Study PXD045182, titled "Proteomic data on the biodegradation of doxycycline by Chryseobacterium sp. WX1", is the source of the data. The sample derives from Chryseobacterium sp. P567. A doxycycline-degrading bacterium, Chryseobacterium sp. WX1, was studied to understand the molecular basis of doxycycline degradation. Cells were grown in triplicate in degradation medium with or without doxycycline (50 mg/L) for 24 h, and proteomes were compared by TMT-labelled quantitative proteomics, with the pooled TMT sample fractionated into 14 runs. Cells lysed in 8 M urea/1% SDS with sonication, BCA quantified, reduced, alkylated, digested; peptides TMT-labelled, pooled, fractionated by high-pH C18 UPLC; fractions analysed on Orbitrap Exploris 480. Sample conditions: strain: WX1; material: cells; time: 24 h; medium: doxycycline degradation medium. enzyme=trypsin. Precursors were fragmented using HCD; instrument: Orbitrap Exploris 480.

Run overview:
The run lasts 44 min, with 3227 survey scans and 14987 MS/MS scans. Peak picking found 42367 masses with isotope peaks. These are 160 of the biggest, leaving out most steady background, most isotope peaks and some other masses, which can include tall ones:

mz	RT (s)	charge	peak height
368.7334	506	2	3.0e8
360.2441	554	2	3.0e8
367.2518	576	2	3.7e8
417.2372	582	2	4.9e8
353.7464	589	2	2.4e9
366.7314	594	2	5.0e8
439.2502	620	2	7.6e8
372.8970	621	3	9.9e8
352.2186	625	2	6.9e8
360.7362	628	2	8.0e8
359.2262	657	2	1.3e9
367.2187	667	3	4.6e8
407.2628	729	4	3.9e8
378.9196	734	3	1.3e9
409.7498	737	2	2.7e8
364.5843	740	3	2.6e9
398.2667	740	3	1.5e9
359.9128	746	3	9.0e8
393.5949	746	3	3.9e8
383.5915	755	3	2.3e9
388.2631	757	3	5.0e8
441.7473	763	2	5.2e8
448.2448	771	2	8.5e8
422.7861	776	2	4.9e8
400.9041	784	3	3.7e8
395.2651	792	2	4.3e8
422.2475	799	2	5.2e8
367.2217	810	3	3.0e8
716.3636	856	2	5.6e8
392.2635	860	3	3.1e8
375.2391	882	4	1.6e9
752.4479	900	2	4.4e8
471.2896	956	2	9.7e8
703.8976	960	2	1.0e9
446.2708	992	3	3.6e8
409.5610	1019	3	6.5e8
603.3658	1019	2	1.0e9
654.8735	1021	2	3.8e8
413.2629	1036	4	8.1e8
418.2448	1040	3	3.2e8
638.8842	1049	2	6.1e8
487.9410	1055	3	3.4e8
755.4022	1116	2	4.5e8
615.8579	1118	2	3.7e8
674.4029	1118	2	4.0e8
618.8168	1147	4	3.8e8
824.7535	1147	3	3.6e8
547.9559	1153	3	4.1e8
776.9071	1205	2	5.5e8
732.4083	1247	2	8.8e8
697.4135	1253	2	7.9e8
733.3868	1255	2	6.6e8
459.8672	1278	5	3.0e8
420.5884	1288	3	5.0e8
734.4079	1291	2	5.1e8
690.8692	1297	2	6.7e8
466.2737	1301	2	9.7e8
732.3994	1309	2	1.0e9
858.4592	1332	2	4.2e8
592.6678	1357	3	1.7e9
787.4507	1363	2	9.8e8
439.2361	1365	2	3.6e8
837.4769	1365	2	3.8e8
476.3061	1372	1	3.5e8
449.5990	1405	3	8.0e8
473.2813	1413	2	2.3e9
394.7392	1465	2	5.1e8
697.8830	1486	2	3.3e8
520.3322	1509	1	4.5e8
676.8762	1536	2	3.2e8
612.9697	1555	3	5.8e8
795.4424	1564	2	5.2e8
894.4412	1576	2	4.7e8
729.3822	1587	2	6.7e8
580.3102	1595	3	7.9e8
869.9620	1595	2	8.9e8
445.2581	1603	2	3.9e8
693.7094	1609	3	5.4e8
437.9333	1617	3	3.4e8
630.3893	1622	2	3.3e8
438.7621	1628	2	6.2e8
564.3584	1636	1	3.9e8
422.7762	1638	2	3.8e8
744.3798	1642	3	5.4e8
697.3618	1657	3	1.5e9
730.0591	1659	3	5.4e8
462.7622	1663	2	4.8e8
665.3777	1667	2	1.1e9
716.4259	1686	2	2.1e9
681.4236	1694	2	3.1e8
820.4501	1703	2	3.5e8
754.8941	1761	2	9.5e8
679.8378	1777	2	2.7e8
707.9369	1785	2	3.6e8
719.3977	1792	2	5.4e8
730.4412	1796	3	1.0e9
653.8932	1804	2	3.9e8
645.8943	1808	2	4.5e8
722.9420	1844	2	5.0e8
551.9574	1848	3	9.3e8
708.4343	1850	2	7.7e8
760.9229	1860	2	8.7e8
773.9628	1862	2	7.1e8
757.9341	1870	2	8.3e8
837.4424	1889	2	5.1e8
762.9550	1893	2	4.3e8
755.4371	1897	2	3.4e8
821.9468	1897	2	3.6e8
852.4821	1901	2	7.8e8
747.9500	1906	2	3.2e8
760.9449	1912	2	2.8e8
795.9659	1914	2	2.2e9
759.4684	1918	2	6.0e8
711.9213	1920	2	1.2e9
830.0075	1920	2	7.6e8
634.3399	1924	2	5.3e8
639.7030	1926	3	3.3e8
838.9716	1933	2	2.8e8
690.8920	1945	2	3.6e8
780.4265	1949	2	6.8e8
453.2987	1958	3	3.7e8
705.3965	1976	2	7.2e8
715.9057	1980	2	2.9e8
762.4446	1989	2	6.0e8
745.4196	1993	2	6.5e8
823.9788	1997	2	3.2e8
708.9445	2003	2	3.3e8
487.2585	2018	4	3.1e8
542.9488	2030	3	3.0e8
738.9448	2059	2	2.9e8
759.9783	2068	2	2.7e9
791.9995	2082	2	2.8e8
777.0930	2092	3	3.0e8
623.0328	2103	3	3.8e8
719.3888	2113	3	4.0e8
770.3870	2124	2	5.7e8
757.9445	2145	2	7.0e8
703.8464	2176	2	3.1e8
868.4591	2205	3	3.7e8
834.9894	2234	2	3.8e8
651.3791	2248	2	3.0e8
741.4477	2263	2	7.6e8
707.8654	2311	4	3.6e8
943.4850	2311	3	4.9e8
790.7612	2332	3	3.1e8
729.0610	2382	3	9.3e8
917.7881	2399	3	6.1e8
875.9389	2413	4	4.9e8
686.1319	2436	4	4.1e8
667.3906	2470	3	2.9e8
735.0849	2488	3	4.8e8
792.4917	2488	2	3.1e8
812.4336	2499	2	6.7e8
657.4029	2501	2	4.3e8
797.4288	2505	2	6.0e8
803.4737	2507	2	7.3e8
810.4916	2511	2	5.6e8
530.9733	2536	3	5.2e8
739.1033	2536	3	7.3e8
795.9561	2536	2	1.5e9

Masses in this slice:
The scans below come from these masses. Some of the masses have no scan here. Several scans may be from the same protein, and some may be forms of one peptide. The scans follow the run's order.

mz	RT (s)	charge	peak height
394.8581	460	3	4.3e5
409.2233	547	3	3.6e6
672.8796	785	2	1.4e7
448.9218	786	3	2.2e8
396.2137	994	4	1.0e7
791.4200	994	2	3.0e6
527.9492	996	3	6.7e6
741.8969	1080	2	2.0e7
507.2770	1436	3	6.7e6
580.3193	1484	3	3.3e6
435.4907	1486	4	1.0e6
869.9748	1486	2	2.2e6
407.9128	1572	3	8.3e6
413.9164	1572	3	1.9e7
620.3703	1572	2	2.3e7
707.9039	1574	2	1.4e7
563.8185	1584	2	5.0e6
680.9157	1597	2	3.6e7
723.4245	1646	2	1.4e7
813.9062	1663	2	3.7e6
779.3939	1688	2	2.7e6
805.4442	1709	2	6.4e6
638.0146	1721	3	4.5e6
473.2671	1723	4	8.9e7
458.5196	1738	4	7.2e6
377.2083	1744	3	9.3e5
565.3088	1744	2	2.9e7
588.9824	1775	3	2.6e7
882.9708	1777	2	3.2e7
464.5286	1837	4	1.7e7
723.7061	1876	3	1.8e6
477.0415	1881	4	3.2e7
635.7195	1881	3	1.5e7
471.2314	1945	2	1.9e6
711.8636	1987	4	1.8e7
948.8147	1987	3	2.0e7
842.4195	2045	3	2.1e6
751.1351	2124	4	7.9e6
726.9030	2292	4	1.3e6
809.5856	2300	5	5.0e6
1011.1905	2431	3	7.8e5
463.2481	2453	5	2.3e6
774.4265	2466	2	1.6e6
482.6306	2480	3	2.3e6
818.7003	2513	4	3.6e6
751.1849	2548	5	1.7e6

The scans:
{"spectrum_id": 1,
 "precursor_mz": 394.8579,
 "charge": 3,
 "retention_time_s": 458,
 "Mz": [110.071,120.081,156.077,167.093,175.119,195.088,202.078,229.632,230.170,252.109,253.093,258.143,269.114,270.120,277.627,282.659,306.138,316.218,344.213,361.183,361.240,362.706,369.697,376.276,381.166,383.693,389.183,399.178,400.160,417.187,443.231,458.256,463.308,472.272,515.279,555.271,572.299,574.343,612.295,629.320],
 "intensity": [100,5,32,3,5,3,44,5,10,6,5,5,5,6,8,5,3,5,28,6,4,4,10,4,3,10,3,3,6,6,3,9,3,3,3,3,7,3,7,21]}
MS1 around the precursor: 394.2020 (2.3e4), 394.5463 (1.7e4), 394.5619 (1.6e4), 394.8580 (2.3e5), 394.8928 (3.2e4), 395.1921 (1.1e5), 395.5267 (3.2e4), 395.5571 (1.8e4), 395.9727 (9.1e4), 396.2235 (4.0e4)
Call: [TMT6plex]-NNGGGHFNH (prob. 0.99)
Peak identities:
110.07	imm(H)
120.08	imm(F)
156.08	y1
167.09	GH-CO internal
195.09	GH internal
230.17	cleaved tag
252.11	y2-H2O
253.09	y2-NH3
269.11	y4-NH3^2
270.12	y2
277.63	y4^2
306.14	y5^2
316.22	a1
344.21	b1
383.69	b6^2
389.18	prec-NH3^3
399.18	y3-H2O
400.16	y3-NH3
417.19	y3
458.26	b2
515.28	b3
555.27	b4-NH3
572.30	b4
612.30	b5-NH3
629.32	b5

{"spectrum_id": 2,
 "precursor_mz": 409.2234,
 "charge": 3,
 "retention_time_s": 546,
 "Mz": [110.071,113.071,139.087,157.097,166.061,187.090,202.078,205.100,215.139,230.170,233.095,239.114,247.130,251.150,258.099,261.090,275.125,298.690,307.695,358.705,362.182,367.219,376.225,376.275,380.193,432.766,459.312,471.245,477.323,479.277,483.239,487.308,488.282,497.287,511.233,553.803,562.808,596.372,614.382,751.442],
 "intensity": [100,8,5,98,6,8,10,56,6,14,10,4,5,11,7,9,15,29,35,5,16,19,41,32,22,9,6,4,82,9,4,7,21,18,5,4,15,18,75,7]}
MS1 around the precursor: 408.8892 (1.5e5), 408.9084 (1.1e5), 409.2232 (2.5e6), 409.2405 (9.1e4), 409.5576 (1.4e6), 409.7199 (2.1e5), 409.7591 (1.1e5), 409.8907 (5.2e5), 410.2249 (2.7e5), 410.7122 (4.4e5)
Call: TMEIHHTK[TMT6plex] (prob. 0.99)
Peak identities:
110.07	imm(H)
205.10	a2
230.17	cleaved tag
233.10	b2
239.11	HT internal
247.13	HH-CO internal
251.15	IH internal
261.09	ME internal
275.13	HH internal
298.69	y3-H2O^2
307.70	y3^2
362.18	EIH-H2O internal
367.22	y4-H2O^2
376.23	y4^2
376.28	y1
380.19	EIH internal
432.77	y5^2
459.31	y2-H2O
477.32	y2
488.28	y6-H2O^2
497.29	y6^2
511.23	MEIH internal
553.80	y7-H2O^2
562.81	y7^2
596.37	y3-H2O
614.38	y3
751.44	y4

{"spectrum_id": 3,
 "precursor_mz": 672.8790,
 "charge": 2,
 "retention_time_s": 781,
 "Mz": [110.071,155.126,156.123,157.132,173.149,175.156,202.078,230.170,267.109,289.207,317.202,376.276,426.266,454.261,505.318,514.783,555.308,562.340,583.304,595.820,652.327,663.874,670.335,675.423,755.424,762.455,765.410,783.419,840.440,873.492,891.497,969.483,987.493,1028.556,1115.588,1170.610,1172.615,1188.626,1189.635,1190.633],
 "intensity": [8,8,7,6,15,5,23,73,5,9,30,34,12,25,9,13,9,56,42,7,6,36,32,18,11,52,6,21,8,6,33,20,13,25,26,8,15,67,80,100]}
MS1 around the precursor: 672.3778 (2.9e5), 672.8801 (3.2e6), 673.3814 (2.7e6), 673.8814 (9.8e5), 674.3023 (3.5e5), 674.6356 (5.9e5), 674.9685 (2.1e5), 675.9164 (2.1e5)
Call: [TMT6plex]-SHESIGEK[TMT6plex] (prob. 0.99)
Peak identities:
110.07	imm(H)
230.17	cleaved tag
267.11	HE internal
289.21	a1
317.20	b1
376.28	y1
426.27	a2
454.26	b2
505.32	y2
514.78	y7^2
555.31	a3
562.34	y3
583.30	b3
652.33	b4-H2O
663.87	prec-H2O^2
670.34	b4
675.42	y4
755.42	a5
762.46	y5
765.41	b5-H2O
783.42	b5
840.44	b6
873.49	y6-H2O
891.50	y6
969.48	b7
1028.56	y7

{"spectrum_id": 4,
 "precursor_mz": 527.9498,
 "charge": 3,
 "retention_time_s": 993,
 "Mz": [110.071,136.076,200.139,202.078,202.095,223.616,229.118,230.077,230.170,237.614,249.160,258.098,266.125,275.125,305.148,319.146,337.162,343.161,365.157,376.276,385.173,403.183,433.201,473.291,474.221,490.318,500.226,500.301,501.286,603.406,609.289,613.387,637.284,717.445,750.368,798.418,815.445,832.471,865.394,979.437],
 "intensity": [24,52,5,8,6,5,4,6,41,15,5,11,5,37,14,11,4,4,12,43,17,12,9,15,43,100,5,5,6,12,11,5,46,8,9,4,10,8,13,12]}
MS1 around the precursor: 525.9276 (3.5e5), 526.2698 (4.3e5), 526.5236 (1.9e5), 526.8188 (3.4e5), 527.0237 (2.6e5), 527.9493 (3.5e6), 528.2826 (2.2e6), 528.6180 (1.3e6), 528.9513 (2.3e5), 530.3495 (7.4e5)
Call: HHQAYIDNLNK[TMT6plex] (prob. 0.99)
Peak identities:
110.07	imm(H)
136.08	imm(Y)
202.10	b3^2
229.12	ID internal
230.08	DN internal
230.17	cleaved tag
237.61	b4^2
266.13	HQ internal
275.13	b2
319.15	b5^2
337.16	HQA internal
343.16	IDN internal
376.28	y1
385.17	b3-H2O
403.18	b3
433.20	b7^2
473.29	y2-NH3
474.22	b4
490.32	y2
500.23	HQAY internal
603.41	y3
609.29	a5
637.28	b5
717.45	y4
750.37	b6
815.45	y5-NH3
832.47	y5
865.39	b7
979.44	b8

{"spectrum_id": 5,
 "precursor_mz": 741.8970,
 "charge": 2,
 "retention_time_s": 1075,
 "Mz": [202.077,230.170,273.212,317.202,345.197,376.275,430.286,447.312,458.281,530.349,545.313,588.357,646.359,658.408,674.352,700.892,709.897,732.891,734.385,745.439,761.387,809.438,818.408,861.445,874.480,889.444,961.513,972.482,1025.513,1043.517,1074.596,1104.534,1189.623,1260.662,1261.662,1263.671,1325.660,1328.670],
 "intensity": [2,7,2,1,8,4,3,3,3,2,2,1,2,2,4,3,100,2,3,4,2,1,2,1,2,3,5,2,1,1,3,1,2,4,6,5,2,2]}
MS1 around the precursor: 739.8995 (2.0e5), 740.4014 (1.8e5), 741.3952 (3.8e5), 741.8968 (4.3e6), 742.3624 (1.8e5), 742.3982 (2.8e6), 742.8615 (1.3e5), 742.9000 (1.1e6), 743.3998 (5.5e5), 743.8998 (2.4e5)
Call: [TMT6plex]-DISESGAM[Oxidation]AK[TMT6plex] (prob. 0.99)
Peak identities:
230.17	cleaved tag
317.20	a1
345.20	b1
376.28	y1
430.29	a2
447.31	y2
458.28	b2
530.35	y3-CH4SO
545.31	b3
646.36	a4
658.41	y5-CH4SO
674.35	b4
709.90	prec-CH4SO^2
732.89	prec-H2O^2
745.44	y6-CH4SO
761.39	b5
809.44	y6
818.41	b6
861.45	a7
874.48	y7-CH4SO
889.44	b7
961.51	y8-CH4SO
972.48	b8-CH4SO
1025.51	y8
1043.52	b9-CH4SO
1074.60	y9-CH4SO

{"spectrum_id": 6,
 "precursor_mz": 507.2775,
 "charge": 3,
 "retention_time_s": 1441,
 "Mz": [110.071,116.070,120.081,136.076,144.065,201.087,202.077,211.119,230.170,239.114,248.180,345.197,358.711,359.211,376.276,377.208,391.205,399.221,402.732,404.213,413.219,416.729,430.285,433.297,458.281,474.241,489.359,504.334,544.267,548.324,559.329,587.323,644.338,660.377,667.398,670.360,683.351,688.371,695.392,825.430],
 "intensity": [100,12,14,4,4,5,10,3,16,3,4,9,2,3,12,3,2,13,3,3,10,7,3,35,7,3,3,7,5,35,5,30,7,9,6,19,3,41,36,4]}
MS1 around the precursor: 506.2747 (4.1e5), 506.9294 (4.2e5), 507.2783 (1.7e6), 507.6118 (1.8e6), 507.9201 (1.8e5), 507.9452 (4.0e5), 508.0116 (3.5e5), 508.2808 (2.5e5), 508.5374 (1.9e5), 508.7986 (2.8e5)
Call: [TMT6plex]-DIETHFDGK[TMT6plex] (prob. 0.99)
Peak identities:
110.07	imm(H)
120.08	imm(F)
211.12	TH-CO internal
230.17	cleaved tag
239.11	TH internal
345.20	b1
376.28	y1
404.21	b5-H2O^2
413.22	b5^2
416.73	y5^2
430.29	a2
433.30	y2
458.28	b2
544.27	b7^2
548.32	y3
559.33	a3
587.32	b3
660.38	a4
670.36	b4-H2O
688.37	b4
695.39	y4
825.43	b5

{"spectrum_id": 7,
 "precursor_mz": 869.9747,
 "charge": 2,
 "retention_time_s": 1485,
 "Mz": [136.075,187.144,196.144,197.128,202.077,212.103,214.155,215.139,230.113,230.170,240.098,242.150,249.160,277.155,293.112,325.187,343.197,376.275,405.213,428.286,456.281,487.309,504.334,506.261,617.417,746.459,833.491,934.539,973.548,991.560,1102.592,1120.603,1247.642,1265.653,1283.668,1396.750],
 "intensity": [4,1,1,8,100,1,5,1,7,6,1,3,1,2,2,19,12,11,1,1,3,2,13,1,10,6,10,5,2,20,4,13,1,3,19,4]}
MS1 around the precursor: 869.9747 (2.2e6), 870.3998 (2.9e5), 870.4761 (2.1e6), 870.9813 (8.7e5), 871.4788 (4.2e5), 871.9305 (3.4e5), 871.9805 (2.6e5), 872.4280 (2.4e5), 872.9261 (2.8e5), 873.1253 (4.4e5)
Call: ITQIYEGTSEIQK[TMT6plex] (prob. 0.99)
Peak identities:
136.08	imm(Y)
187.14	a2
197.13	b2-H2O
212.10	TQ-H2O internal
214.16	QI-CO internal
215.14	b2
230.11	TQ internal
230.17	cleaved tag
242.15	QI internal
249.16	IY-CO internal
277.16	IY internal
293.11	YE internal
325.19	b3-H2O
343.20	b3
376.28	y1
405.21	QIY internal
428.29	a4
456.28	b4
487.31	y2-NH3
504.33	y2
506.26	TQIY internal
617.42	y3
746.46	y4
833.49	y5
934.54	y6
973.55	y7-H2O
991.56	y7
1102.59	y8-H2O
1120.60	y8
1265.65	y9-H2O
1283.67	y9
1396.75	y10

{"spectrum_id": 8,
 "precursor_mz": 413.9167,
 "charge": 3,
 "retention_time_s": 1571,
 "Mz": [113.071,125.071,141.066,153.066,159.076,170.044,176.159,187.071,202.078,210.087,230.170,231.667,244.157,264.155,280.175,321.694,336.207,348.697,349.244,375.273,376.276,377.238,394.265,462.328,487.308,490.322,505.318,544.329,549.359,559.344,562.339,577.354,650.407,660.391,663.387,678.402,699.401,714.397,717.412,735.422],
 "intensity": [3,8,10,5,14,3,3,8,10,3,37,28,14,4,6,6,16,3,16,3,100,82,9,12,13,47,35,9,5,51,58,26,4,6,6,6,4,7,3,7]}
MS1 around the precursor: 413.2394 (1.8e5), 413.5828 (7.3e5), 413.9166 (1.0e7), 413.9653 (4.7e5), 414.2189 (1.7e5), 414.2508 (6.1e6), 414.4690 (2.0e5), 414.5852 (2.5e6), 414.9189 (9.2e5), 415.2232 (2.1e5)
Call: [TMT6plex]-FISTGEK[TMT6plex] (prob. 0.99)
Peak identities:
141.07	TG-H2O internal
159.08	TG internal
187.07	GE internal
230.17	cleaved tag
244.16	y2-H2O^2
349.24	a1
376.28	y1
377.24	b1
462.33	a2
487.31	y2-H2O
490.32	b2
505.32	y2
544.33	y3-H2O
549.36	a3
559.34	b3-H2O
562.34	y3
577.35	b3
650.41	a4
660.39	b4-H2O
663.39	y4
678.40	b4
717.41	b5-H2O
735.42	b5

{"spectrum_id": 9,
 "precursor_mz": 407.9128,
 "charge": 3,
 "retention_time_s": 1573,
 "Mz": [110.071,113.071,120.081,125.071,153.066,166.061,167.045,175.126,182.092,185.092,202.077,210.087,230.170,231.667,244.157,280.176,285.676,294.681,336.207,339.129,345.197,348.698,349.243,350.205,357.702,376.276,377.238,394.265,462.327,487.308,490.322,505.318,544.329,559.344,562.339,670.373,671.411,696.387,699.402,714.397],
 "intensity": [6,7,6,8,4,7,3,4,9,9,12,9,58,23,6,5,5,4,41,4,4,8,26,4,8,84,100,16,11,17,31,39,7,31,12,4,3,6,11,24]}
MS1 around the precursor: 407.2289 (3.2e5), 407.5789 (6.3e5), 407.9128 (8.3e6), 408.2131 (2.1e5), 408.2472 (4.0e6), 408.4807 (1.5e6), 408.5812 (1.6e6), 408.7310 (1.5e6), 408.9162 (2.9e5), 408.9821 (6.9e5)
Against scan 8, this peptide measures about 18.01 Da lighter. The peaks in common include that scan's b1, b2, y1, y2 and y3. Moved by the same mass: scan 8's b3 to 559.34.
Call: [TMT6plex]-FIS[Dehydrated]TGEK[TMT6plex] (prob. 0.85); else [TMT6plex]-FIST[Dehydrated]GEK[TMT6plex] (prob. 0.05)
The peaks do not settle the modification site.
Peak identities for the first candidate:
120.08	imm(F)
230.17	cleaved tag
244.16	y2-H2O^2
349.24	a1
357.70	y5-H2O^2
376.28	y1
377.24	b1
462.33	a2
487.31	y2-H2O
490.32	b2
505.32	y2
544.33	y3-H2O
559.34	b3
562.34	y3
699.40	b5-H2O
714.40	y5-H2O

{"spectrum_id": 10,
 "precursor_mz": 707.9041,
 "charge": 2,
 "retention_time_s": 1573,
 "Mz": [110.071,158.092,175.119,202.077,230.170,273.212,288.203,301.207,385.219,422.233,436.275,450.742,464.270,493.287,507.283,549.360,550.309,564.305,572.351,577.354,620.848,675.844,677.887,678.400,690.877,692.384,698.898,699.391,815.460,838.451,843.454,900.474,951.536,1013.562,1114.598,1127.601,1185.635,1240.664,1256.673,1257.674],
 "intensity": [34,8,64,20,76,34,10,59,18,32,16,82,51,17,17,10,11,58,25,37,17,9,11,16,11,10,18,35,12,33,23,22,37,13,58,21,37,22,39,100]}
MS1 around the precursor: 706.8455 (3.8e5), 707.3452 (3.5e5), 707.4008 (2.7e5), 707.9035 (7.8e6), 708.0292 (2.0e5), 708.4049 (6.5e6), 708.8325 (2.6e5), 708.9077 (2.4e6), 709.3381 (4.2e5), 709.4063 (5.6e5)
Call: [TMT6plex]-AYLEHGINLR (prob. 0.99)
Peak identities:
110.07	imm(H)
158.09	y1-NH3
175.12	y1
230.17	cleaved tag
273.21	a1
288.20	y2
301.21	b1
385.22	y3-NH3
422.23	b5^2
436.28	a2
450.74	b6^2
464.27	b2
507.28	b7^2
549.36	a3
564.31	b8^2
572.35	y5
577.35	b3
620.85	b9^2
692.38	y6-NH3
698.90	prec-H2O^2
699.39	prec-NH3^2
815.46	a5
838.45	y7
843.45	b5
900.47	b6
951.54	y8
1013.56	b7
1114.60	y9
1127.60	b8

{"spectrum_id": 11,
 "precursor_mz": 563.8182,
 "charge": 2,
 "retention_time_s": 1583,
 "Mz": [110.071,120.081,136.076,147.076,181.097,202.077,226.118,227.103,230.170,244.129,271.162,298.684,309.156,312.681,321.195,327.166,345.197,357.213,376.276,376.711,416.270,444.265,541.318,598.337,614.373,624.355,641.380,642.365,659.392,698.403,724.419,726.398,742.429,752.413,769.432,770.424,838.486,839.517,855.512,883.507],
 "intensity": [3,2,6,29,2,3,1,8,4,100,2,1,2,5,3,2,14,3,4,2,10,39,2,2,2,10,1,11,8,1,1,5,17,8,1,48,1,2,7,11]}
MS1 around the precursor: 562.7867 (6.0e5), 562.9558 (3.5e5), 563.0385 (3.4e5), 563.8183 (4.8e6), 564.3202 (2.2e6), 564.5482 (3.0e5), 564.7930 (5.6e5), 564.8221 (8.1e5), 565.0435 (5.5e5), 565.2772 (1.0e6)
Call: [TMT6plex]-DVPTQLPQ (prob. 0.99)
Peak identities:
147.08	y1
226.12	y2-H2O
227.10	y2-NH3
230.17	cleaved tag
244.13	y2
309.16	PTQ-H2O internal
327.17	PTQ internal
345.20	b1
357.21	y3
416.27	a2
444.27	b2
541.32	b3
614.37	a4
624.36	b4-H2O
642.37	b4
742.43	a5
752.41	b5-H2O
770.42	b5
855.51	a6
883.51	b6

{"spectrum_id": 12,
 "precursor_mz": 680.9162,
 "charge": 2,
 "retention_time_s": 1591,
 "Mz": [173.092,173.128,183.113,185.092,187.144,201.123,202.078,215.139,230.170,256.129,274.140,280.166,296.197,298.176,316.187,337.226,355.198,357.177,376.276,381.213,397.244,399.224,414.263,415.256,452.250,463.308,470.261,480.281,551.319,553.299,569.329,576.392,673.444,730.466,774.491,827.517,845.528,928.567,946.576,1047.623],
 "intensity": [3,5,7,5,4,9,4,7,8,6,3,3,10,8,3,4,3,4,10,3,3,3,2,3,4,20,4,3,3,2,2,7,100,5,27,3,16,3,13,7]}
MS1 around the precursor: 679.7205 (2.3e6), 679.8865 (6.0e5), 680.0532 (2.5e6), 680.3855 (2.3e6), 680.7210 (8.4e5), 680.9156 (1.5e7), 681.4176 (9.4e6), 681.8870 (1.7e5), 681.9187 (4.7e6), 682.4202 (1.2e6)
Call: VTLTTATPLSK[TMT6plex] (prob. 0.99)
Peak identities:
173.09	TA internal
173.13	a2
183.11	b2-H2O
187.14	TL-CO internal
201.12	b2
215.14	TL internal
230.17	cleaved tag
256.13	TTA-H2O internal
274.14	TTA internal
280.17	PLS-H2O internal
296.20	b3-H2O
298.18	PLS internal
316.19	TLT internal
376.28	y1
397.24	b4-H2O
399.22	TPLS internal
414.26	y6-H2O^2
415.26	b4
463.31	y2
569.33	b6-H2O
576.39	y3
673.44	y4
774.49	y5
827.52	y6-H2O
845.53	y6
928.57	y7-H2O
946.58	y7
1047.62	y8

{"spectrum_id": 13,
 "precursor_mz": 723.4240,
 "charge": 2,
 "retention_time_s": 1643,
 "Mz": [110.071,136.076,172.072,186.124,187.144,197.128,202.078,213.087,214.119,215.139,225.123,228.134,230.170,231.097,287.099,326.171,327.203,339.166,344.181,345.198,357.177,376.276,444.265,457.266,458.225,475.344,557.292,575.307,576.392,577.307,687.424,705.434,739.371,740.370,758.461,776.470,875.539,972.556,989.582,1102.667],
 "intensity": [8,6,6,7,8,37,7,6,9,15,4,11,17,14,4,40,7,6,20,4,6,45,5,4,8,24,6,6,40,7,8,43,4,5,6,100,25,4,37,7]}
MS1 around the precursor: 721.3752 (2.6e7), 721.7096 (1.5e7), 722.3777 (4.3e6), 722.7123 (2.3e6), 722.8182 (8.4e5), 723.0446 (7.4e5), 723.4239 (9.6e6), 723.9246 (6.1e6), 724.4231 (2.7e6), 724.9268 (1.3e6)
Call: ITEINVAETVK[TMT6plex] (prob. 0.99)
Peak identities:
186.12	NV-CO internal
187.14	a2
197.13	b2-H2O
213.09	TE-H2O internal
214.12	NV internal
215.14	b2
228.13	IN internal
230.17	cleaved tag
231.10	TE internal
326.17	b3-H2O
327.20	INV internal
339.17	EIN-H2O internal
344.18	b3
357.18	EIN internal
376.28	y1
457.27	b4
458.23	TEIN internal
475.34	y2
576.39	y3
687.42	y4-H2O
705.43	y4
758.46	y5-H2O
776.47	y5
875.54	y6
972.56	y7-NH3
989.58	y7
1102.67	y8

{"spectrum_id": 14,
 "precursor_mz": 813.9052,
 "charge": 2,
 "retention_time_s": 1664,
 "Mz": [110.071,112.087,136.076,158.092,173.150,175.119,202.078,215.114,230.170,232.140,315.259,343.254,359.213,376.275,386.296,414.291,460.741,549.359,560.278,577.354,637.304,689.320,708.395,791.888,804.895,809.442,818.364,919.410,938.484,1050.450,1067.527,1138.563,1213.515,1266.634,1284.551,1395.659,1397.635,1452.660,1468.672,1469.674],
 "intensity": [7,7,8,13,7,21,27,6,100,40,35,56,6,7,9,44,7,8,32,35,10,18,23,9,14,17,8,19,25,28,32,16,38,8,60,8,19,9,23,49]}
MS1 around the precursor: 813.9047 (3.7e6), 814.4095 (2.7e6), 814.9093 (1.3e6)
Call: [TMT6plex]-LAYMTEEAQEGR (prob. 0.99)
Peak identities:
112.09	imm(R-NH3)
136.08	imm(Y)
158.09	y1-NH3
175.12	y1
215.11	y2-NH3
230.17	cleaved tag
232.14	y2
315.26	a1
343.25	b1
386.30	a2
414.29	b2
549.36	a3
560.28	y5
577.35	b3
689.32	y6
708.40	b4
804.90	prec-H2O^2
809.44	b5
818.36	y7
919.41	y8
938.48	b6
1050.45	y9
1067.53	b7
1138.56	b8
1213.52	y10
1266.63	b9
1284.55	y11
1395.66	b10

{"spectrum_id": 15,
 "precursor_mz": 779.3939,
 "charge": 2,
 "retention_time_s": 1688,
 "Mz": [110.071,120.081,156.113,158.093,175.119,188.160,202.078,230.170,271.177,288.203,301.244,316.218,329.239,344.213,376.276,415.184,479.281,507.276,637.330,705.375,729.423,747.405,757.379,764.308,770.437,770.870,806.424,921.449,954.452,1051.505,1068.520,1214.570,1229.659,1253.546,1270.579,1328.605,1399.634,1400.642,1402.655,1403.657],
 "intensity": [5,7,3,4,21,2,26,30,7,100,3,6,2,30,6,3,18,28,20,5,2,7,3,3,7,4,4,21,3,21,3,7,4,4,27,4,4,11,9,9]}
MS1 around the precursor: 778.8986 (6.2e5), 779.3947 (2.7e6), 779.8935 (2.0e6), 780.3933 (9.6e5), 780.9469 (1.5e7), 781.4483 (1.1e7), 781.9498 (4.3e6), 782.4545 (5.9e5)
Call: unassigned

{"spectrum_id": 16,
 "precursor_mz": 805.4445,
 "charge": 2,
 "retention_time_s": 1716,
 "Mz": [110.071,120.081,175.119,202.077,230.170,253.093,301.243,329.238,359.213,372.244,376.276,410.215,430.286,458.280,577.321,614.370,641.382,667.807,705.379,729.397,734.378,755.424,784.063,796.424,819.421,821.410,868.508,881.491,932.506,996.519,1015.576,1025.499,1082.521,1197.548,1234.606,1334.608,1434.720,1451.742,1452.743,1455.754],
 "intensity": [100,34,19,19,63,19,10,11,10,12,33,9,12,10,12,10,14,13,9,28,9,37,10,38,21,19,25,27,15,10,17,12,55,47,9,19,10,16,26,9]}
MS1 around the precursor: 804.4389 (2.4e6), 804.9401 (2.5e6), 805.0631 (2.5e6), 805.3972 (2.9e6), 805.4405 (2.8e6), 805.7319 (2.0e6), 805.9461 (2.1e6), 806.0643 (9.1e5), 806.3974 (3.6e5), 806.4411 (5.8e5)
Call: [TMT6plex]-AAIEN[Deamidated]YGGLDK[TMT6plex] (prob. 0.60)
Peak identities:
230.17	cleaved tag
372.24	b2
376.28	y1
614.37	b4
729.40	b5
881.49	y6
996.52	y7
1234.61	b10

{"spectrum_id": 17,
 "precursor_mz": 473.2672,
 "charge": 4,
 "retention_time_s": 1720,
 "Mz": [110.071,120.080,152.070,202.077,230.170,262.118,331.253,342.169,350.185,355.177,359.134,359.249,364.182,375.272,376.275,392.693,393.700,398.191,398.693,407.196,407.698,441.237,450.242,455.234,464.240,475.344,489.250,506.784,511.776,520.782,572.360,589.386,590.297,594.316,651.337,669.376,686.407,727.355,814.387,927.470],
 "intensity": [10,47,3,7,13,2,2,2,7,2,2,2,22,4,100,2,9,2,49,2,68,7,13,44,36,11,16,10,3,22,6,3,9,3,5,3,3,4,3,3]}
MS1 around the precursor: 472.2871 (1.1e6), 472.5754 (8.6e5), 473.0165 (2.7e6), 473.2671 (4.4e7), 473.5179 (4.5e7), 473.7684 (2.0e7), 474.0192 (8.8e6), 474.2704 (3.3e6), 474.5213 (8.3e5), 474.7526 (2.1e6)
Call: [TMT6plex]-GSDTHSLIFNNVK[TMT6plex] (prob. 0.99)
Peak identities:
110.07	imm(H)
120.08	imm(F)
230.17	cleaved tag
262.12	FN internal
355.18	b5-H2O^2
359.25	y1-NH3
364.18	b5^2
376.28	y1
398.69	b6-H2O^2
407.70	b6^2
455.23	b7-H2O^2
464.24	b7^2
475.34	y2
489.25	b3
511.78	b8-H2O^2
520.78	b8^2
572.36	y3-NH3
589.39	y3
590.30	b4
594.32	b9^2
651.34	b10^2
686.41	y4-NH3
727.36	b5
814.39	b6
927.47	b7

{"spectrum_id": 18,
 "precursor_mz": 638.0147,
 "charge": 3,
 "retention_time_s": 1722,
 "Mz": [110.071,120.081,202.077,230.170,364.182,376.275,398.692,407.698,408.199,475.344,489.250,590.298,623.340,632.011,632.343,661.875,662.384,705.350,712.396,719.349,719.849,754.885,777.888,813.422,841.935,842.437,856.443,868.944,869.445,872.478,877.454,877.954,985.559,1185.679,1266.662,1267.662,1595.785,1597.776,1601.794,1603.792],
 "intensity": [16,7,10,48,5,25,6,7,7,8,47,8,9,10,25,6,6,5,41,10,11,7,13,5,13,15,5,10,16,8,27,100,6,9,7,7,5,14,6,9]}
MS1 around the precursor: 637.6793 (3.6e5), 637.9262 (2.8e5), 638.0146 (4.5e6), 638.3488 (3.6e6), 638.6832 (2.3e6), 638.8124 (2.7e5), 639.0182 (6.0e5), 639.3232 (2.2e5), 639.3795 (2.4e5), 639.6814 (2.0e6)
Call: unassigned

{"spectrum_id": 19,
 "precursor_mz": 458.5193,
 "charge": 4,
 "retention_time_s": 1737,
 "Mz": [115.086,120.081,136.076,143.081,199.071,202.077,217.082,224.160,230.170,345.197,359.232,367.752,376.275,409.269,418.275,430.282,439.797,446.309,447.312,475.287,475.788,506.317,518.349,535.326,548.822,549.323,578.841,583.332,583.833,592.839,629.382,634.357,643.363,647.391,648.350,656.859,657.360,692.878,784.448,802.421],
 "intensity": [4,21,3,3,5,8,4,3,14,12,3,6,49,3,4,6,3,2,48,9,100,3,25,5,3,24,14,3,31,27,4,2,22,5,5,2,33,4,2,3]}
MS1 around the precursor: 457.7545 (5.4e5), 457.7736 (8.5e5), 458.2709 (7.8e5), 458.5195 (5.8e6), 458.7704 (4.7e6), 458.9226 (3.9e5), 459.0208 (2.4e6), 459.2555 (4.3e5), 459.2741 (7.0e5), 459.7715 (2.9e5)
Call: no reliable match

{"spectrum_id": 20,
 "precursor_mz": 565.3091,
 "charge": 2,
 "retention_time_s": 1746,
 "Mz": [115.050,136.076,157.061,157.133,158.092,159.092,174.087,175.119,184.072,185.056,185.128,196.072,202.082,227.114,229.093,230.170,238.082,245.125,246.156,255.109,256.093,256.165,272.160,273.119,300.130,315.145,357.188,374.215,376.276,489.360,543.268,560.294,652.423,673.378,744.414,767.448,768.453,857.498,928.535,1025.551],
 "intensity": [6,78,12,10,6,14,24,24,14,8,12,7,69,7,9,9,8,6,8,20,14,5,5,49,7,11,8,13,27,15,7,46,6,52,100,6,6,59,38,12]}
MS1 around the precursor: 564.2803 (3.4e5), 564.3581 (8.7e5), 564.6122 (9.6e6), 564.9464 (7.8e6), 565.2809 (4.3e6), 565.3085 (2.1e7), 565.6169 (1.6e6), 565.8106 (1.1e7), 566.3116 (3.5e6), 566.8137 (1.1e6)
Call: NSALALWQAR (prob. 0.99)
Peak identities:
157.13	AL-CO internal
158.09	y1-NH3
159.09	imm(W)
174.09	a2
175.12	y1
184.07	b2-H2O
185.06	b2-NH3
185.13	AL internal
202.08	b2
245.13	a3
246.16	y2
255.11	b3-H2O
256.09	b3-NH3
256.17	ALA internal
272.16	SAL internal
273.12	b3
315.15	WQ internal
357.19	y3-NH3
374.22	y3
543.27	y4-NH3
560.29	y4
673.38	y5
744.41	y6
857.50	y7
928.54	y8

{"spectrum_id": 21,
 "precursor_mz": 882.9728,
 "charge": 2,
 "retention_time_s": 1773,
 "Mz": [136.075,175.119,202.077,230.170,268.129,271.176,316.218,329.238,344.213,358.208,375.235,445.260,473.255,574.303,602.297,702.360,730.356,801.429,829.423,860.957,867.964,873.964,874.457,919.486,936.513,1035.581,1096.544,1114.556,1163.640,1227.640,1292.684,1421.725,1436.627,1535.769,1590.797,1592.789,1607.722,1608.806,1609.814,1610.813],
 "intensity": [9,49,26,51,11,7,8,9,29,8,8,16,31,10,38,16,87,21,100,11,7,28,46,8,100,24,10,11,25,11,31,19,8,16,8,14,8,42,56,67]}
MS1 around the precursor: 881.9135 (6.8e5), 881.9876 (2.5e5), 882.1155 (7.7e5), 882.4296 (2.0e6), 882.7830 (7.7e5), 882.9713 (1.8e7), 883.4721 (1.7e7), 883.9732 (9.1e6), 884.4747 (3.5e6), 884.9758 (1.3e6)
Call: [TMT6plex]-NEEQVPSTLYSIR (prob. 0.99)
Peak identities:
136.08	imm(Y)
175.12	y1
230.17	cleaved tag
271.18	y2-NH3
316.22	a1
344.21	b1
358.21	y3-NH3
375.24	y3
445.26	a2
473.26	b2
574.30	a3
602.30	b3
702.36	y12-H2O^2
730.36	b4
801.43	a5
829.42	b5
873.96	prec-H2O^2
874.46	prec-NH3^2
919.49	y8-NH3
936.51	y8
1035.58	y9
1096.54	b8-H2O
1114.56	b8
1163.64	y10
1227.64	b9
1292.68	y11
1421.73	y12

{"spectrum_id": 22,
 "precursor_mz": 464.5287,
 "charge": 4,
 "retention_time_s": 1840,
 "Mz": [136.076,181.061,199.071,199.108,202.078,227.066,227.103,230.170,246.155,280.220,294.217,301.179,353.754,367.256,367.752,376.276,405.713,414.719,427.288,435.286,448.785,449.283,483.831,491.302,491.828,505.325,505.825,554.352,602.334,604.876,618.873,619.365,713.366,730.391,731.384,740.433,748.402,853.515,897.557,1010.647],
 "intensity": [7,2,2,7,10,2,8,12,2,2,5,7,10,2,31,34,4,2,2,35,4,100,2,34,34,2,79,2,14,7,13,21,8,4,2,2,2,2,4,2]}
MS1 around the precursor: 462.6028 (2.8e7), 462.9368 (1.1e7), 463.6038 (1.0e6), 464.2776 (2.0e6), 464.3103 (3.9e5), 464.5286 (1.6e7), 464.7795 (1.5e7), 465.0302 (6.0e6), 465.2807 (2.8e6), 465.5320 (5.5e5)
Call: [TMT6plex]-K[TMT6plex]FYLPEQDK[TMT6plex] (prob. 0.99)
Peak identities:
136.08	imm(Y)
199.11	PE-CO internal
227.10	PE internal
230.17	cleaved tag
246.16	y2^2
294.22	b1^2
301.18	y3-H2O^2
367.75	b2^2
376.28	y1
414.72	y5-NH3^2
449.28	b3^2
491.30	y2
505.83	b4^2
554.35	b5^2
602.33	y3-NH3
618.87	b6^2
619.37	y3
730.39	y4-H2O
731.38	y4-NH3
748.40	y4
897.56	b3
1010.65	b4

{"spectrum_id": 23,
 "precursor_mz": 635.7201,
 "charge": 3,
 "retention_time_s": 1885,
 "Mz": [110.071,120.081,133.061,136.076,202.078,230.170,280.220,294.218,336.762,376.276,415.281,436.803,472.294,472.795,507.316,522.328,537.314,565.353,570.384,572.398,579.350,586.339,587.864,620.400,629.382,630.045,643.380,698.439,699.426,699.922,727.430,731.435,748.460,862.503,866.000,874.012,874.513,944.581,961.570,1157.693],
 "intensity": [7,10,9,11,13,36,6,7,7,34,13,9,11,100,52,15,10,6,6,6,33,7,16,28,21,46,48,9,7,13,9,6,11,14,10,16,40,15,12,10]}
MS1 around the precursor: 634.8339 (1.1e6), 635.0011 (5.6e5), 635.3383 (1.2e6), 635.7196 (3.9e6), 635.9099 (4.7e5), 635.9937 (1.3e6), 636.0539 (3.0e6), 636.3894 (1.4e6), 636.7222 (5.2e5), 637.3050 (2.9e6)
Call: [TMT6plex]-K[TMT6plex]IEDVNQLMK[TMT6plex] (prob. 0.99)
Peak identities:
230.17	cleaved tag
294.22	b1^2
376.28	y1
415.28	b3^2
472.80	b4^2
507.32	y2
522.33	b5^2
579.35	b6^2
620.40	y3
630.05	prec-NH3^3
643.38	b7^2
699.92	b8^2
731.44	y4-NH3
748.46	y4
862.50	y5
944.58	b4
961.57	y6
1157.69	b6

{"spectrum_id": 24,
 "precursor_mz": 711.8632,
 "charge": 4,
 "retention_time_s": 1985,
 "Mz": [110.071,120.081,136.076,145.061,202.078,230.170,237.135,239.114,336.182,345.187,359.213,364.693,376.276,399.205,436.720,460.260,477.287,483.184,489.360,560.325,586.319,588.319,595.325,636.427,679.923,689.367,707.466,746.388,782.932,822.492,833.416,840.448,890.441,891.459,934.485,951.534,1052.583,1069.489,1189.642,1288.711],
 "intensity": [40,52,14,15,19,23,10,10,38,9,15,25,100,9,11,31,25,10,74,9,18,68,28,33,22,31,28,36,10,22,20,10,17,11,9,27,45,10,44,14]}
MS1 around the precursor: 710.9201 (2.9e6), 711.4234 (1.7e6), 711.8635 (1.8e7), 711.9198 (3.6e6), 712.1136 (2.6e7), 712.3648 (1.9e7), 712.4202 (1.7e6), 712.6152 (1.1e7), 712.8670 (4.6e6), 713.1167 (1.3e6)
Call: [TMT6plex]-ETQTGSGSSTDLYVHTEDAFLK[TMT6plex] (prob. 0.99)
Peak identities:
110.07	imm(H)
120.08	imm(F)
136.08	imm(Y)
145.06	GS internal
230.17	cleaved tag
237.14	VH internal
239.11	HT internal
359.21	b1
376.28	y1
460.26	b2
483.18	HTED internal
489.36	y2
560.33	a3
586.32	y8-H2O^2
588.32	b3
595.33	y8^2
636.43	y3
689.37	b4
707.47	y4
746.39	b5
782.93	y11^2
822.49	y5
833.42	b6
840.45	y12^2
890.44	b7
934.49	y14^2
951.53	y6
1052.58	y7
1069.49	b18^2
1189.64	y8
1288.71	y9

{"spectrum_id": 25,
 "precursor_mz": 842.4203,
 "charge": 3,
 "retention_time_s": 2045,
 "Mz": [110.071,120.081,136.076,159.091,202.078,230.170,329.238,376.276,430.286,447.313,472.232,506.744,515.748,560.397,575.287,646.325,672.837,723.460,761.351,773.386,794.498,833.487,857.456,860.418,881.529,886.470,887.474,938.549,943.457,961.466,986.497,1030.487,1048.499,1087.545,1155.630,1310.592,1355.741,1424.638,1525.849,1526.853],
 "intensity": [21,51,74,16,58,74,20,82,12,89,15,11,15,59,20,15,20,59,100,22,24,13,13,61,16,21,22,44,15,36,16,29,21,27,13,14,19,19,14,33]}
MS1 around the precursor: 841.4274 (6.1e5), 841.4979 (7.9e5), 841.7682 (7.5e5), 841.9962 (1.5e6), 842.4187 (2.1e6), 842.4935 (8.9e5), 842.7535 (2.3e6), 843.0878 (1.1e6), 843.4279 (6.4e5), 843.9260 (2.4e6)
Call: [TMT6plex]-Q[Deamidated]TDADVTSFDGGYGSAYLAK[TMT6plex] (prob. 0.98)
Peak identities:
120.08	imm(F)
136.08	imm(Y)
230.17	cleaved tag
376.28	y1
430.29	y2-NH3
447.31	y2
560.40	y3
575.29	b3
646.33	b4
723.46	y4
761.35	b5
794.50	y5
860.42	b6
881.53	y6
938.55	y7
943.46	b7-H2O
961.47	b7
1030.49	b8-H2O
1048.50	b8
1310.59	b10
1424.64	b12

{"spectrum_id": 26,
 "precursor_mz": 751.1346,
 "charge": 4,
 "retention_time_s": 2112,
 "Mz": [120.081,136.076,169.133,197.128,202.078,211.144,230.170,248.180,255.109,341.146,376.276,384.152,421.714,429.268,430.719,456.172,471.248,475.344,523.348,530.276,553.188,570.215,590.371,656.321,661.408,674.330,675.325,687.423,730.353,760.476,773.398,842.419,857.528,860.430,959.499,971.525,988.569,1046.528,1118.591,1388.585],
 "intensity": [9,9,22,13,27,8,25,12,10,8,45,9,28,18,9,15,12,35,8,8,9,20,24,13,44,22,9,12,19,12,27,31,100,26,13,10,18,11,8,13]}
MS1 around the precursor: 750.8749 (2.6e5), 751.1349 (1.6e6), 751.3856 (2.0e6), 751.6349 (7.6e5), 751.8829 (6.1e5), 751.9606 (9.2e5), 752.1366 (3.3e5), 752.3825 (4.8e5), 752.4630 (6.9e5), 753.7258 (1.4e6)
Call: [TMT6plex]-NADGSVSVSSTPNQDN[Deamidated]PLMPVADVK[TMT6plex] (prob. 0.40); else [TMT6plex]-NADGSVSVSSTPN[Deamidated]QDNPLMPVADVK[TMT6plex] (prob. 0.40); else [TMT6plex]-NADGSVSVSSTPNQ[Deamidated]DNPLMPVADVK[TMT6plex] (prob. 0.10)
Peak identities for the first candidate:
169.13	PV-CO internal
197.13	PV internal
211.14	PL internal
230.17	cleaved tag
376.28	y1
429.27	y6^2
456.17	QDN[Deamidated]P internal
475.34	y2
530.28	b3
570.22	PNQDN[Deamidated] internal
590.37	y3
656.32	b5-H2O
661.41	y4
674.33	b5
760.48	y5
773.40	b6
842.42	b7-H2O
857.53	y6
860.43	b7
959.50	b8
988.57	y7
1046.53	b9

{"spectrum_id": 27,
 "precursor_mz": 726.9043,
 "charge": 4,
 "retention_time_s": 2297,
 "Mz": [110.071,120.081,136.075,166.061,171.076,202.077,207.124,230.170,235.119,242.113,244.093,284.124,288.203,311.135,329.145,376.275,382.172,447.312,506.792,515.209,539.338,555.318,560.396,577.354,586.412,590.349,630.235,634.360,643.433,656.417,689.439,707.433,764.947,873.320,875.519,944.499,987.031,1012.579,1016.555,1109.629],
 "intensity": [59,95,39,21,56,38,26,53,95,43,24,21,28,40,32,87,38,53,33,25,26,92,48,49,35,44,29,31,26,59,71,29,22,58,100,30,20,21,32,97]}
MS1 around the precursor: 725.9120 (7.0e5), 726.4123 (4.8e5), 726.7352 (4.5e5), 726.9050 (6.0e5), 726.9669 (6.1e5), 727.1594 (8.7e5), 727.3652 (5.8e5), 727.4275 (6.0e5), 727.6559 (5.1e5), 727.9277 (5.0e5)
Call: [TMT6plex]-IAYLNQPDTMN[Deamidated]ALTK[TMT6plex]PALSDLR (prob. 0.50); else [TMT6plex]-VALIK[TMT6plex]AEDTYFTPEQYGGSK[TMT6plex] (prob. 0.10)
Different peptides fit this precursor.
Peak identities for the first candidate:
136.08	imm(Y)
230.17	cleaved tag
288.20	y2
577.35	b3
707.43	y11^2
764.95	y12^2
987.03	y16^2

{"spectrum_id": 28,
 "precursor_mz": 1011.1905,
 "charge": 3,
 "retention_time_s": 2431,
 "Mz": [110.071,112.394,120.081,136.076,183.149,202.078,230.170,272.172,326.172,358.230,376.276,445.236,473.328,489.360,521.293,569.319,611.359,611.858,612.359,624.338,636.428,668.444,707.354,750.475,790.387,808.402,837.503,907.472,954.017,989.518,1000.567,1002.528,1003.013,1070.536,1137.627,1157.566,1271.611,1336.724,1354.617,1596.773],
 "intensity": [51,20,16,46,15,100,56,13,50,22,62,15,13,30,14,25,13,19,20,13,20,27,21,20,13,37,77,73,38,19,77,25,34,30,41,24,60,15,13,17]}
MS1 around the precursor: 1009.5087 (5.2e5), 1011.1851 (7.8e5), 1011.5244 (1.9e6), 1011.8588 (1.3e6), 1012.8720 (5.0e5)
Call: [TMT6plex]-QYGETVYSNPIDVAQHYSNFLK[TMT6plex] (prob. 0.99)
Peak identities:
110.07	imm(H)
120.08	imm(F)
136.08	imm(Y)
230.17	cleaved tag
326.17	PID internal
358.23	b1
376.28	y1
489.36	y2
521.29	b2
569.32	y7^2
624.34	y8-H2O^2
636.43	y3
707.35	b4
750.48	y4
790.39	b5-H2O
808.40	b5
837.50	y5
907.47	b6
1000.57	y6
1070.54	b7
1137.63	y7
1157.57	b8
1271.61	b9
1336.72	y9
1596.77	b12

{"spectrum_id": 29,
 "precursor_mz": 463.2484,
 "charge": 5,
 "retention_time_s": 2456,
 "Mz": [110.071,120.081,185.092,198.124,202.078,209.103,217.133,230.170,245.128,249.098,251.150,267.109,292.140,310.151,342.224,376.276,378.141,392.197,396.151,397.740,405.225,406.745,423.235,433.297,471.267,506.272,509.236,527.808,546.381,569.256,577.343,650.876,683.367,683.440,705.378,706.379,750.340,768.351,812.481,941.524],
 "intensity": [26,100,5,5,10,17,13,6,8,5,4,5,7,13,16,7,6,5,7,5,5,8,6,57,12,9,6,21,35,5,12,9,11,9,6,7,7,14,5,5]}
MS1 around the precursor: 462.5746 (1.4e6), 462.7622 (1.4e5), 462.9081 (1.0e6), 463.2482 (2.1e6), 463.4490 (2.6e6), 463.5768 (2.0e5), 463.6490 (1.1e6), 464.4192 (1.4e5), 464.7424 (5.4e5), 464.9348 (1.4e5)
Call: AHTLTEDPFFVIEEHLGK[TMT6plex] (prob. 0.99)
Peak identities:
110.07	imm(H)
120.08	imm(F)
209.10	b2
217.13	PF-CO internal
230.17	cleaved tag
245.13	PF internal
249.10	EH-H2O internal
251.15	HL internal
267.11	EH internal
292.14	b3-H2O
310.15	b3
342.22	y4^2
376.28	y1
378.14	EEH-H2O internal
392.20	PFF internal
396.15	EEH internal
397.74	y5-H2O^2
405.23	b4-H2O
406.75	y5^2
423.24	b4
433.30	y2
471.27	y6^2
506.27	b5-H2O
509.24	IEEH internal
527.81	y7^2
546.38	y3
577.34	y8^2
650.88	y9^2
683.44	y4
750.34	b7-H2O
768.35	b7
812.48	y5
941.52	y6

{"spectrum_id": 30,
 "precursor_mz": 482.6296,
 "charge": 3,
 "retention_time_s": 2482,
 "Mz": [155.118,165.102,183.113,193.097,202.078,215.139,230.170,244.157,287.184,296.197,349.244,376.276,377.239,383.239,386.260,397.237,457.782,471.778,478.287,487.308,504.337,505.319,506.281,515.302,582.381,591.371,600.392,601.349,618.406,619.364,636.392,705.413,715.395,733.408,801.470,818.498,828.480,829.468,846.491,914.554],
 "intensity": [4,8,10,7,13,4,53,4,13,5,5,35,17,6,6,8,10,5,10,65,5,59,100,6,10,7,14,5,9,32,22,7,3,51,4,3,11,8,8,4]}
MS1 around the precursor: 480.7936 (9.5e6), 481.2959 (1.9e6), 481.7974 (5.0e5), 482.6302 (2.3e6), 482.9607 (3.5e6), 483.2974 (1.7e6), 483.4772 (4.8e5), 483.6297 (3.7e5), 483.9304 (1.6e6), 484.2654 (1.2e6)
Call: [TMT6plex]-FEINLLE[Dehydrated]K[TMT6plex] (prob. 0.75)
Peak identities:
230.17	cleaved tag
244.16	y2^2
349.24	a1
376.28	y1
377.24	b1
478.29	a2
487.31	y2
506.28	b2
582.38	y3-H2O
591.37	a3
600.39	y3
601.35	b3-H2O
619.36	b3
705.41	a4
715.40	b4-H2O
733.41	b4
818.50	a5
828.48	b5-H2O
829.47	b5-NH3
846.49	b5

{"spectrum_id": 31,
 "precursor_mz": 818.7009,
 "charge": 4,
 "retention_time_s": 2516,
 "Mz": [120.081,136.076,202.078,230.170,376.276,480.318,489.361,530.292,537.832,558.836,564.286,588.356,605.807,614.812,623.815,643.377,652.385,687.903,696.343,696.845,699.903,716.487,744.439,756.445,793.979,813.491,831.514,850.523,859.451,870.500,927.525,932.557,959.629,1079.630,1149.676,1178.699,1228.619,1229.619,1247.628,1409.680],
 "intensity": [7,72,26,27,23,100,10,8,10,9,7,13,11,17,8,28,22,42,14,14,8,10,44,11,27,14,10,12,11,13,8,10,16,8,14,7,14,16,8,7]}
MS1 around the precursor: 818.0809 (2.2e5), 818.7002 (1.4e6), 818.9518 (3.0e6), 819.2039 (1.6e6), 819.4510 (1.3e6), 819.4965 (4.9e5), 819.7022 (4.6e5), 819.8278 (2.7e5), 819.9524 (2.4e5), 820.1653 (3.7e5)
Call: [TMT6plex]-NWITN[Deamidated]GGTATYYIVIAQTDPEK[TMT6plex]K[TMT6plex] (prob. 0.98)
Peak identities:
136.08	imm(Y)
230.17	cleaved tag
376.28	y1
480.32	y4^2
530.29	b2
537.83	y5^2
588.36	y6^2
643.38	b3
652.39	y7^2
687.90	y8^2
793.98	y10^2
850.52	y11^2
859.45	b5
959.63	y4
1228.62	b10-H2O
1229.62	b10-H2O 13C
1409.68	b11

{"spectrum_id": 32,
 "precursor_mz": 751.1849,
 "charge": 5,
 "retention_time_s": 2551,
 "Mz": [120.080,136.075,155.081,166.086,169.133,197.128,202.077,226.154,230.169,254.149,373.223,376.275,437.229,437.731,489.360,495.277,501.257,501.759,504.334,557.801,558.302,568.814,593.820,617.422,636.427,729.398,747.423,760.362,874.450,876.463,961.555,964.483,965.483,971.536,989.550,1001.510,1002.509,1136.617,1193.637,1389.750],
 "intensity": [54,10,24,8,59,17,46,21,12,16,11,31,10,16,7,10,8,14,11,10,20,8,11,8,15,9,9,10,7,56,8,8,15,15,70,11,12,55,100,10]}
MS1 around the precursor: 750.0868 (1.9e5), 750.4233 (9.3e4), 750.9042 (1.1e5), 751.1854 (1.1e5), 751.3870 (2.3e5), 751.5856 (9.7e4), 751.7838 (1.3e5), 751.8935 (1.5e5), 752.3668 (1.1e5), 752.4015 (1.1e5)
Call: [TMT6plex]-EQLELEGDLQQEAAETEDFIEGVNAFLQK[TMT6plex] (prob. 0.60)
Peak identities:
120.08	imm(F)
230.17	cleaved tag
376.28	y1
504.33	y2
617.42	y3
729.40	b4
971.54	b6

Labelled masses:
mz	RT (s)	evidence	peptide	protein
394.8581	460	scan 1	[TMT6plex]-NNGGGHFNH	Superoxide dismutase (A0A411DRE6)
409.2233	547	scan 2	TMEIHHTK[TMT6plex]	Superoxide dismutase (A0A411DRE6)
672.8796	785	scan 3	[TMT6plex]-SHESIGEK[TMT6plex]	Taurine catabolism dioxygenase TauD (A0A411DMK7)
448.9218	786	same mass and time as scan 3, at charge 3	[TMT6plex]-SHESIGEK[TMT6plex]	Taurine catabolism dioxygenase TauD (A0A411DMK7)
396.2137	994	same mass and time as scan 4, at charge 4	HHQAYIDNLNK[TMT6plex]	Superoxide dismutase (A0A411DRE6)
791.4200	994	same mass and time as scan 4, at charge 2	HHQAYIDNLNK[TMT6plex]	Superoxide dismutase (A0A411DRE6)
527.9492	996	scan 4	HHQAYIDNLNK[TMT6plex]	Superoxide dismutase (A0A411DRE6)
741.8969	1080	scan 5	[TMT6plex]-DISESGAM[Oxidation]AK[TMT6plex]	Cyclohex-1-ene-1-carbonyl-CoA dehydrogenase (A0A411DLF9)
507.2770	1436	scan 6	[TMT6plex]-DIETHFDGK[TMT6plex]	Enoyl-CoA hydratase (A0A411DSP0)
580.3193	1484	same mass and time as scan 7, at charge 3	ITQIYEGTSEIQK[TMT6plex]	Cyclohex-1-ene-1-carbonyl-CoA dehydrogenase (A0A411DLF9)
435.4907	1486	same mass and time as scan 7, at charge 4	ITQIYEGTSEIQK[TMT6plex]	Cyclohex-1-ene-1-carbonyl-CoA dehydrogenase (A0A411DLF9)
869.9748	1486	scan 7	ITQIYEGTSEIQK[TMT6plex]	Cyclohex-1-ene-1-carbonyl-CoA dehydrogenase (A0A411DLF9)
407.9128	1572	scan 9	[TMT6plex]-FIS[Dehydrated]TGEK[TMT6plex] (site uncertain)	ffh
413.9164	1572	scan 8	[TMT6plex]-FISTGEK[TMT6plex]	ffh
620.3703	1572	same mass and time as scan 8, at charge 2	[TMT6plex]-FISTGEK[TMT6plex]	ffh
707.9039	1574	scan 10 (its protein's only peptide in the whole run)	[TMT6plex]-AYLEHGINLR	Polyketide cyclase (A0AAD1DU58) (rests on one peptide)
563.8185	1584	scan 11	[TMT6plex]-DVPTQLPQ	Hydroxymethylbilane synthase (A0A411DRJ4)
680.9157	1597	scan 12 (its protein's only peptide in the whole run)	VTLTTATPLSK[TMT6plex]	atpH (rests on one peptide)
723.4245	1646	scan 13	ITEINVAETVK[TMT6plex]	ffh
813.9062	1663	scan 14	[TMT6plex]-LAYMTEEAQEGR	menB
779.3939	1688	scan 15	unknown	-
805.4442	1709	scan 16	[TMT6plex]-AAIEN[Deamidated]YGGLDK[TMT6plex] (uncertain)	Superoxide dismutase (A0A411DRE6), if the peptide is right
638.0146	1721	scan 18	unknown	-
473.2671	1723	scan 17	[TMT6plex]-GSDTHSLIFNNVK[TMT6plex]	Cyclohex-1-ene-1-carbonyl-CoA dehydrogenase (A0A411DLF9)
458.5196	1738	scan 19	unknown	-
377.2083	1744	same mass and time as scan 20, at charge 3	NSALALWQAR	Hydroxymethylbilane synthase (A0A411DRJ4)
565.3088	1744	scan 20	NSALALWQAR	Hydroxymethylbilane synthase (A0A411DRJ4)
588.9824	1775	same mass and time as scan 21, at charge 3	[TMT6plex]-NEEQVPSTLYSIR	Taurine catabolism dioxygenase TauD (A0A411DMK7)
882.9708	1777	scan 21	[TMT6plex]-NEEQVPSTLYSIR	Taurine catabolism dioxygenase TauD (A0A411DMK7)
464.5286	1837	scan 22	[TMT6plex]-K[TMT6plex]FYLPEQDK[TMT6plex]	rpmB
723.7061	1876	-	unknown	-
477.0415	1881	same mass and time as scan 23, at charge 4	[TMT6plex]-K[TMT6plex]IEDVNQLMK[TMT6plex]	ffh
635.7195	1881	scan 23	[TMT6plex]-K[TMT6plex]IEDVNQLMK[TMT6plex]	ffh
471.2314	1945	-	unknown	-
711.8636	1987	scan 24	[TMT6plex]-ETQTGSGSSTDLYVHTEDAFLK[TMT6plex]	Taurine catabolism dioxygenase TauD (A0A411DMK7)
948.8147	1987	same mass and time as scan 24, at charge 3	[TMT6plex]-ETQTGSGSSTDLYVHTEDAFLK[TMT6plex]	Taurine catabolism dioxygenase TauD (A0A411DMK7)
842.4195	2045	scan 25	[TMT6plex]-Q[Deamidated]TDADVTSFDGGYGSAYLAK[TMT6plex]	menB
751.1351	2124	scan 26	[TMT6plex]-NADGSVSVSSTPNQDN[Deamidated]PLMPVADVK[TMT6plex] (uncertain)	Superoxide dismutase (A0A411DRE6)
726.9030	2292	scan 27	[TMT6plex]-IAYLNQPDTMN[Deamidated]ALTK[TMT6plex]PALSDLR (only a guess)	Enoyl-CoA hydratase (A0A411DSP0), if the peptide is right
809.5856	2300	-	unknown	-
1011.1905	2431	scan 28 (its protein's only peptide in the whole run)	[TMT6plex]-QYGETVYSNPIDVAQHYSNFLK[TMT6plex]	Bifunctional metallophosphatase/5'-nucleotidase (A0AAD0Z2K4) (rests on one peptide)
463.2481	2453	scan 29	AHTLTEDPFFVIEEHLGK[TMT6plex]	Taurine catabolism dioxygenase TauD (A0A411DMK7)
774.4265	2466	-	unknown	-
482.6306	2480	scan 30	[TMT6plex]-FEINLLE[Dehydrated]K[TMT6plex] (uncertain)	rpmB, if the peptide is right
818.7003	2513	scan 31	[TMT6plex]-NWITN[Deamidated]GGTATYYIVIAQTDPEK[TMT6plex]K[TMT6plex]	Cyclohex-1-ene-1-carbonyl-CoA dehydrogenase (A0A411DLF9)
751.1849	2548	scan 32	[TMT6plex]-EQLELEGDLQQEAAETEDFIEGVNAFLQK[TMT6plex] (uncertain)	Enoyl-CoA hydratase (A0A411DSP0), if the peptide is right

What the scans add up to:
- Scans 1, 2, 4 and 26: 4 peptides of Superoxide dismutase (EU348_17635, A0A411DRE6, Chryseobacterium indologenes). These scans cover residues 23-41, 68-76 and 130-154 of its 198 residues. Scan 16 may belong here too.
- Scans 3, 21, 24 and 29: 4 peptides of Taurine catabolism dioxygenase TauD (EU348_10555, A0A411DMK7, Chryseobacterium indologenes). These scans cover residues 156-177, 190-210 and 343-360 of its 365 residues.
- Scans 5, 7, 17 and 31: 4 peptides of Cyclohex-1-ene-1-carbonyl-CoA dehydrogenase (EU348_08455, A0A411DLF9, Chryseobacterium indologenes). These scans cover residues 155-177, 206-218, 311-320 and 358-370 of its 379 residues.
- Scans 8, 9, 13 and 23: 3 peptides of Signal recognition particle protein (ffh, A0A1Z3W0T6, Chryseobacterium indologenes). These scans cover residues 22-32, 271-277 and 405-414 of its 453 residues.
- Scans 11 and 20: 2 peptides of Hydroxymethylbilane synthase (EU348_18135, A0A411DRJ4, Chryseobacterium indologenes). These scans cover residues 10-19 and 80-87 of its 302 residues.
- Scans 14 and 25: 2 peptides of 1,4-dihydroxy-2-naphthoyl-CoA synthase (menB, A0A411DN19, Chryseobacterium indologenes). These scans cover residues 147-166 and 249-260 of its 278 residues.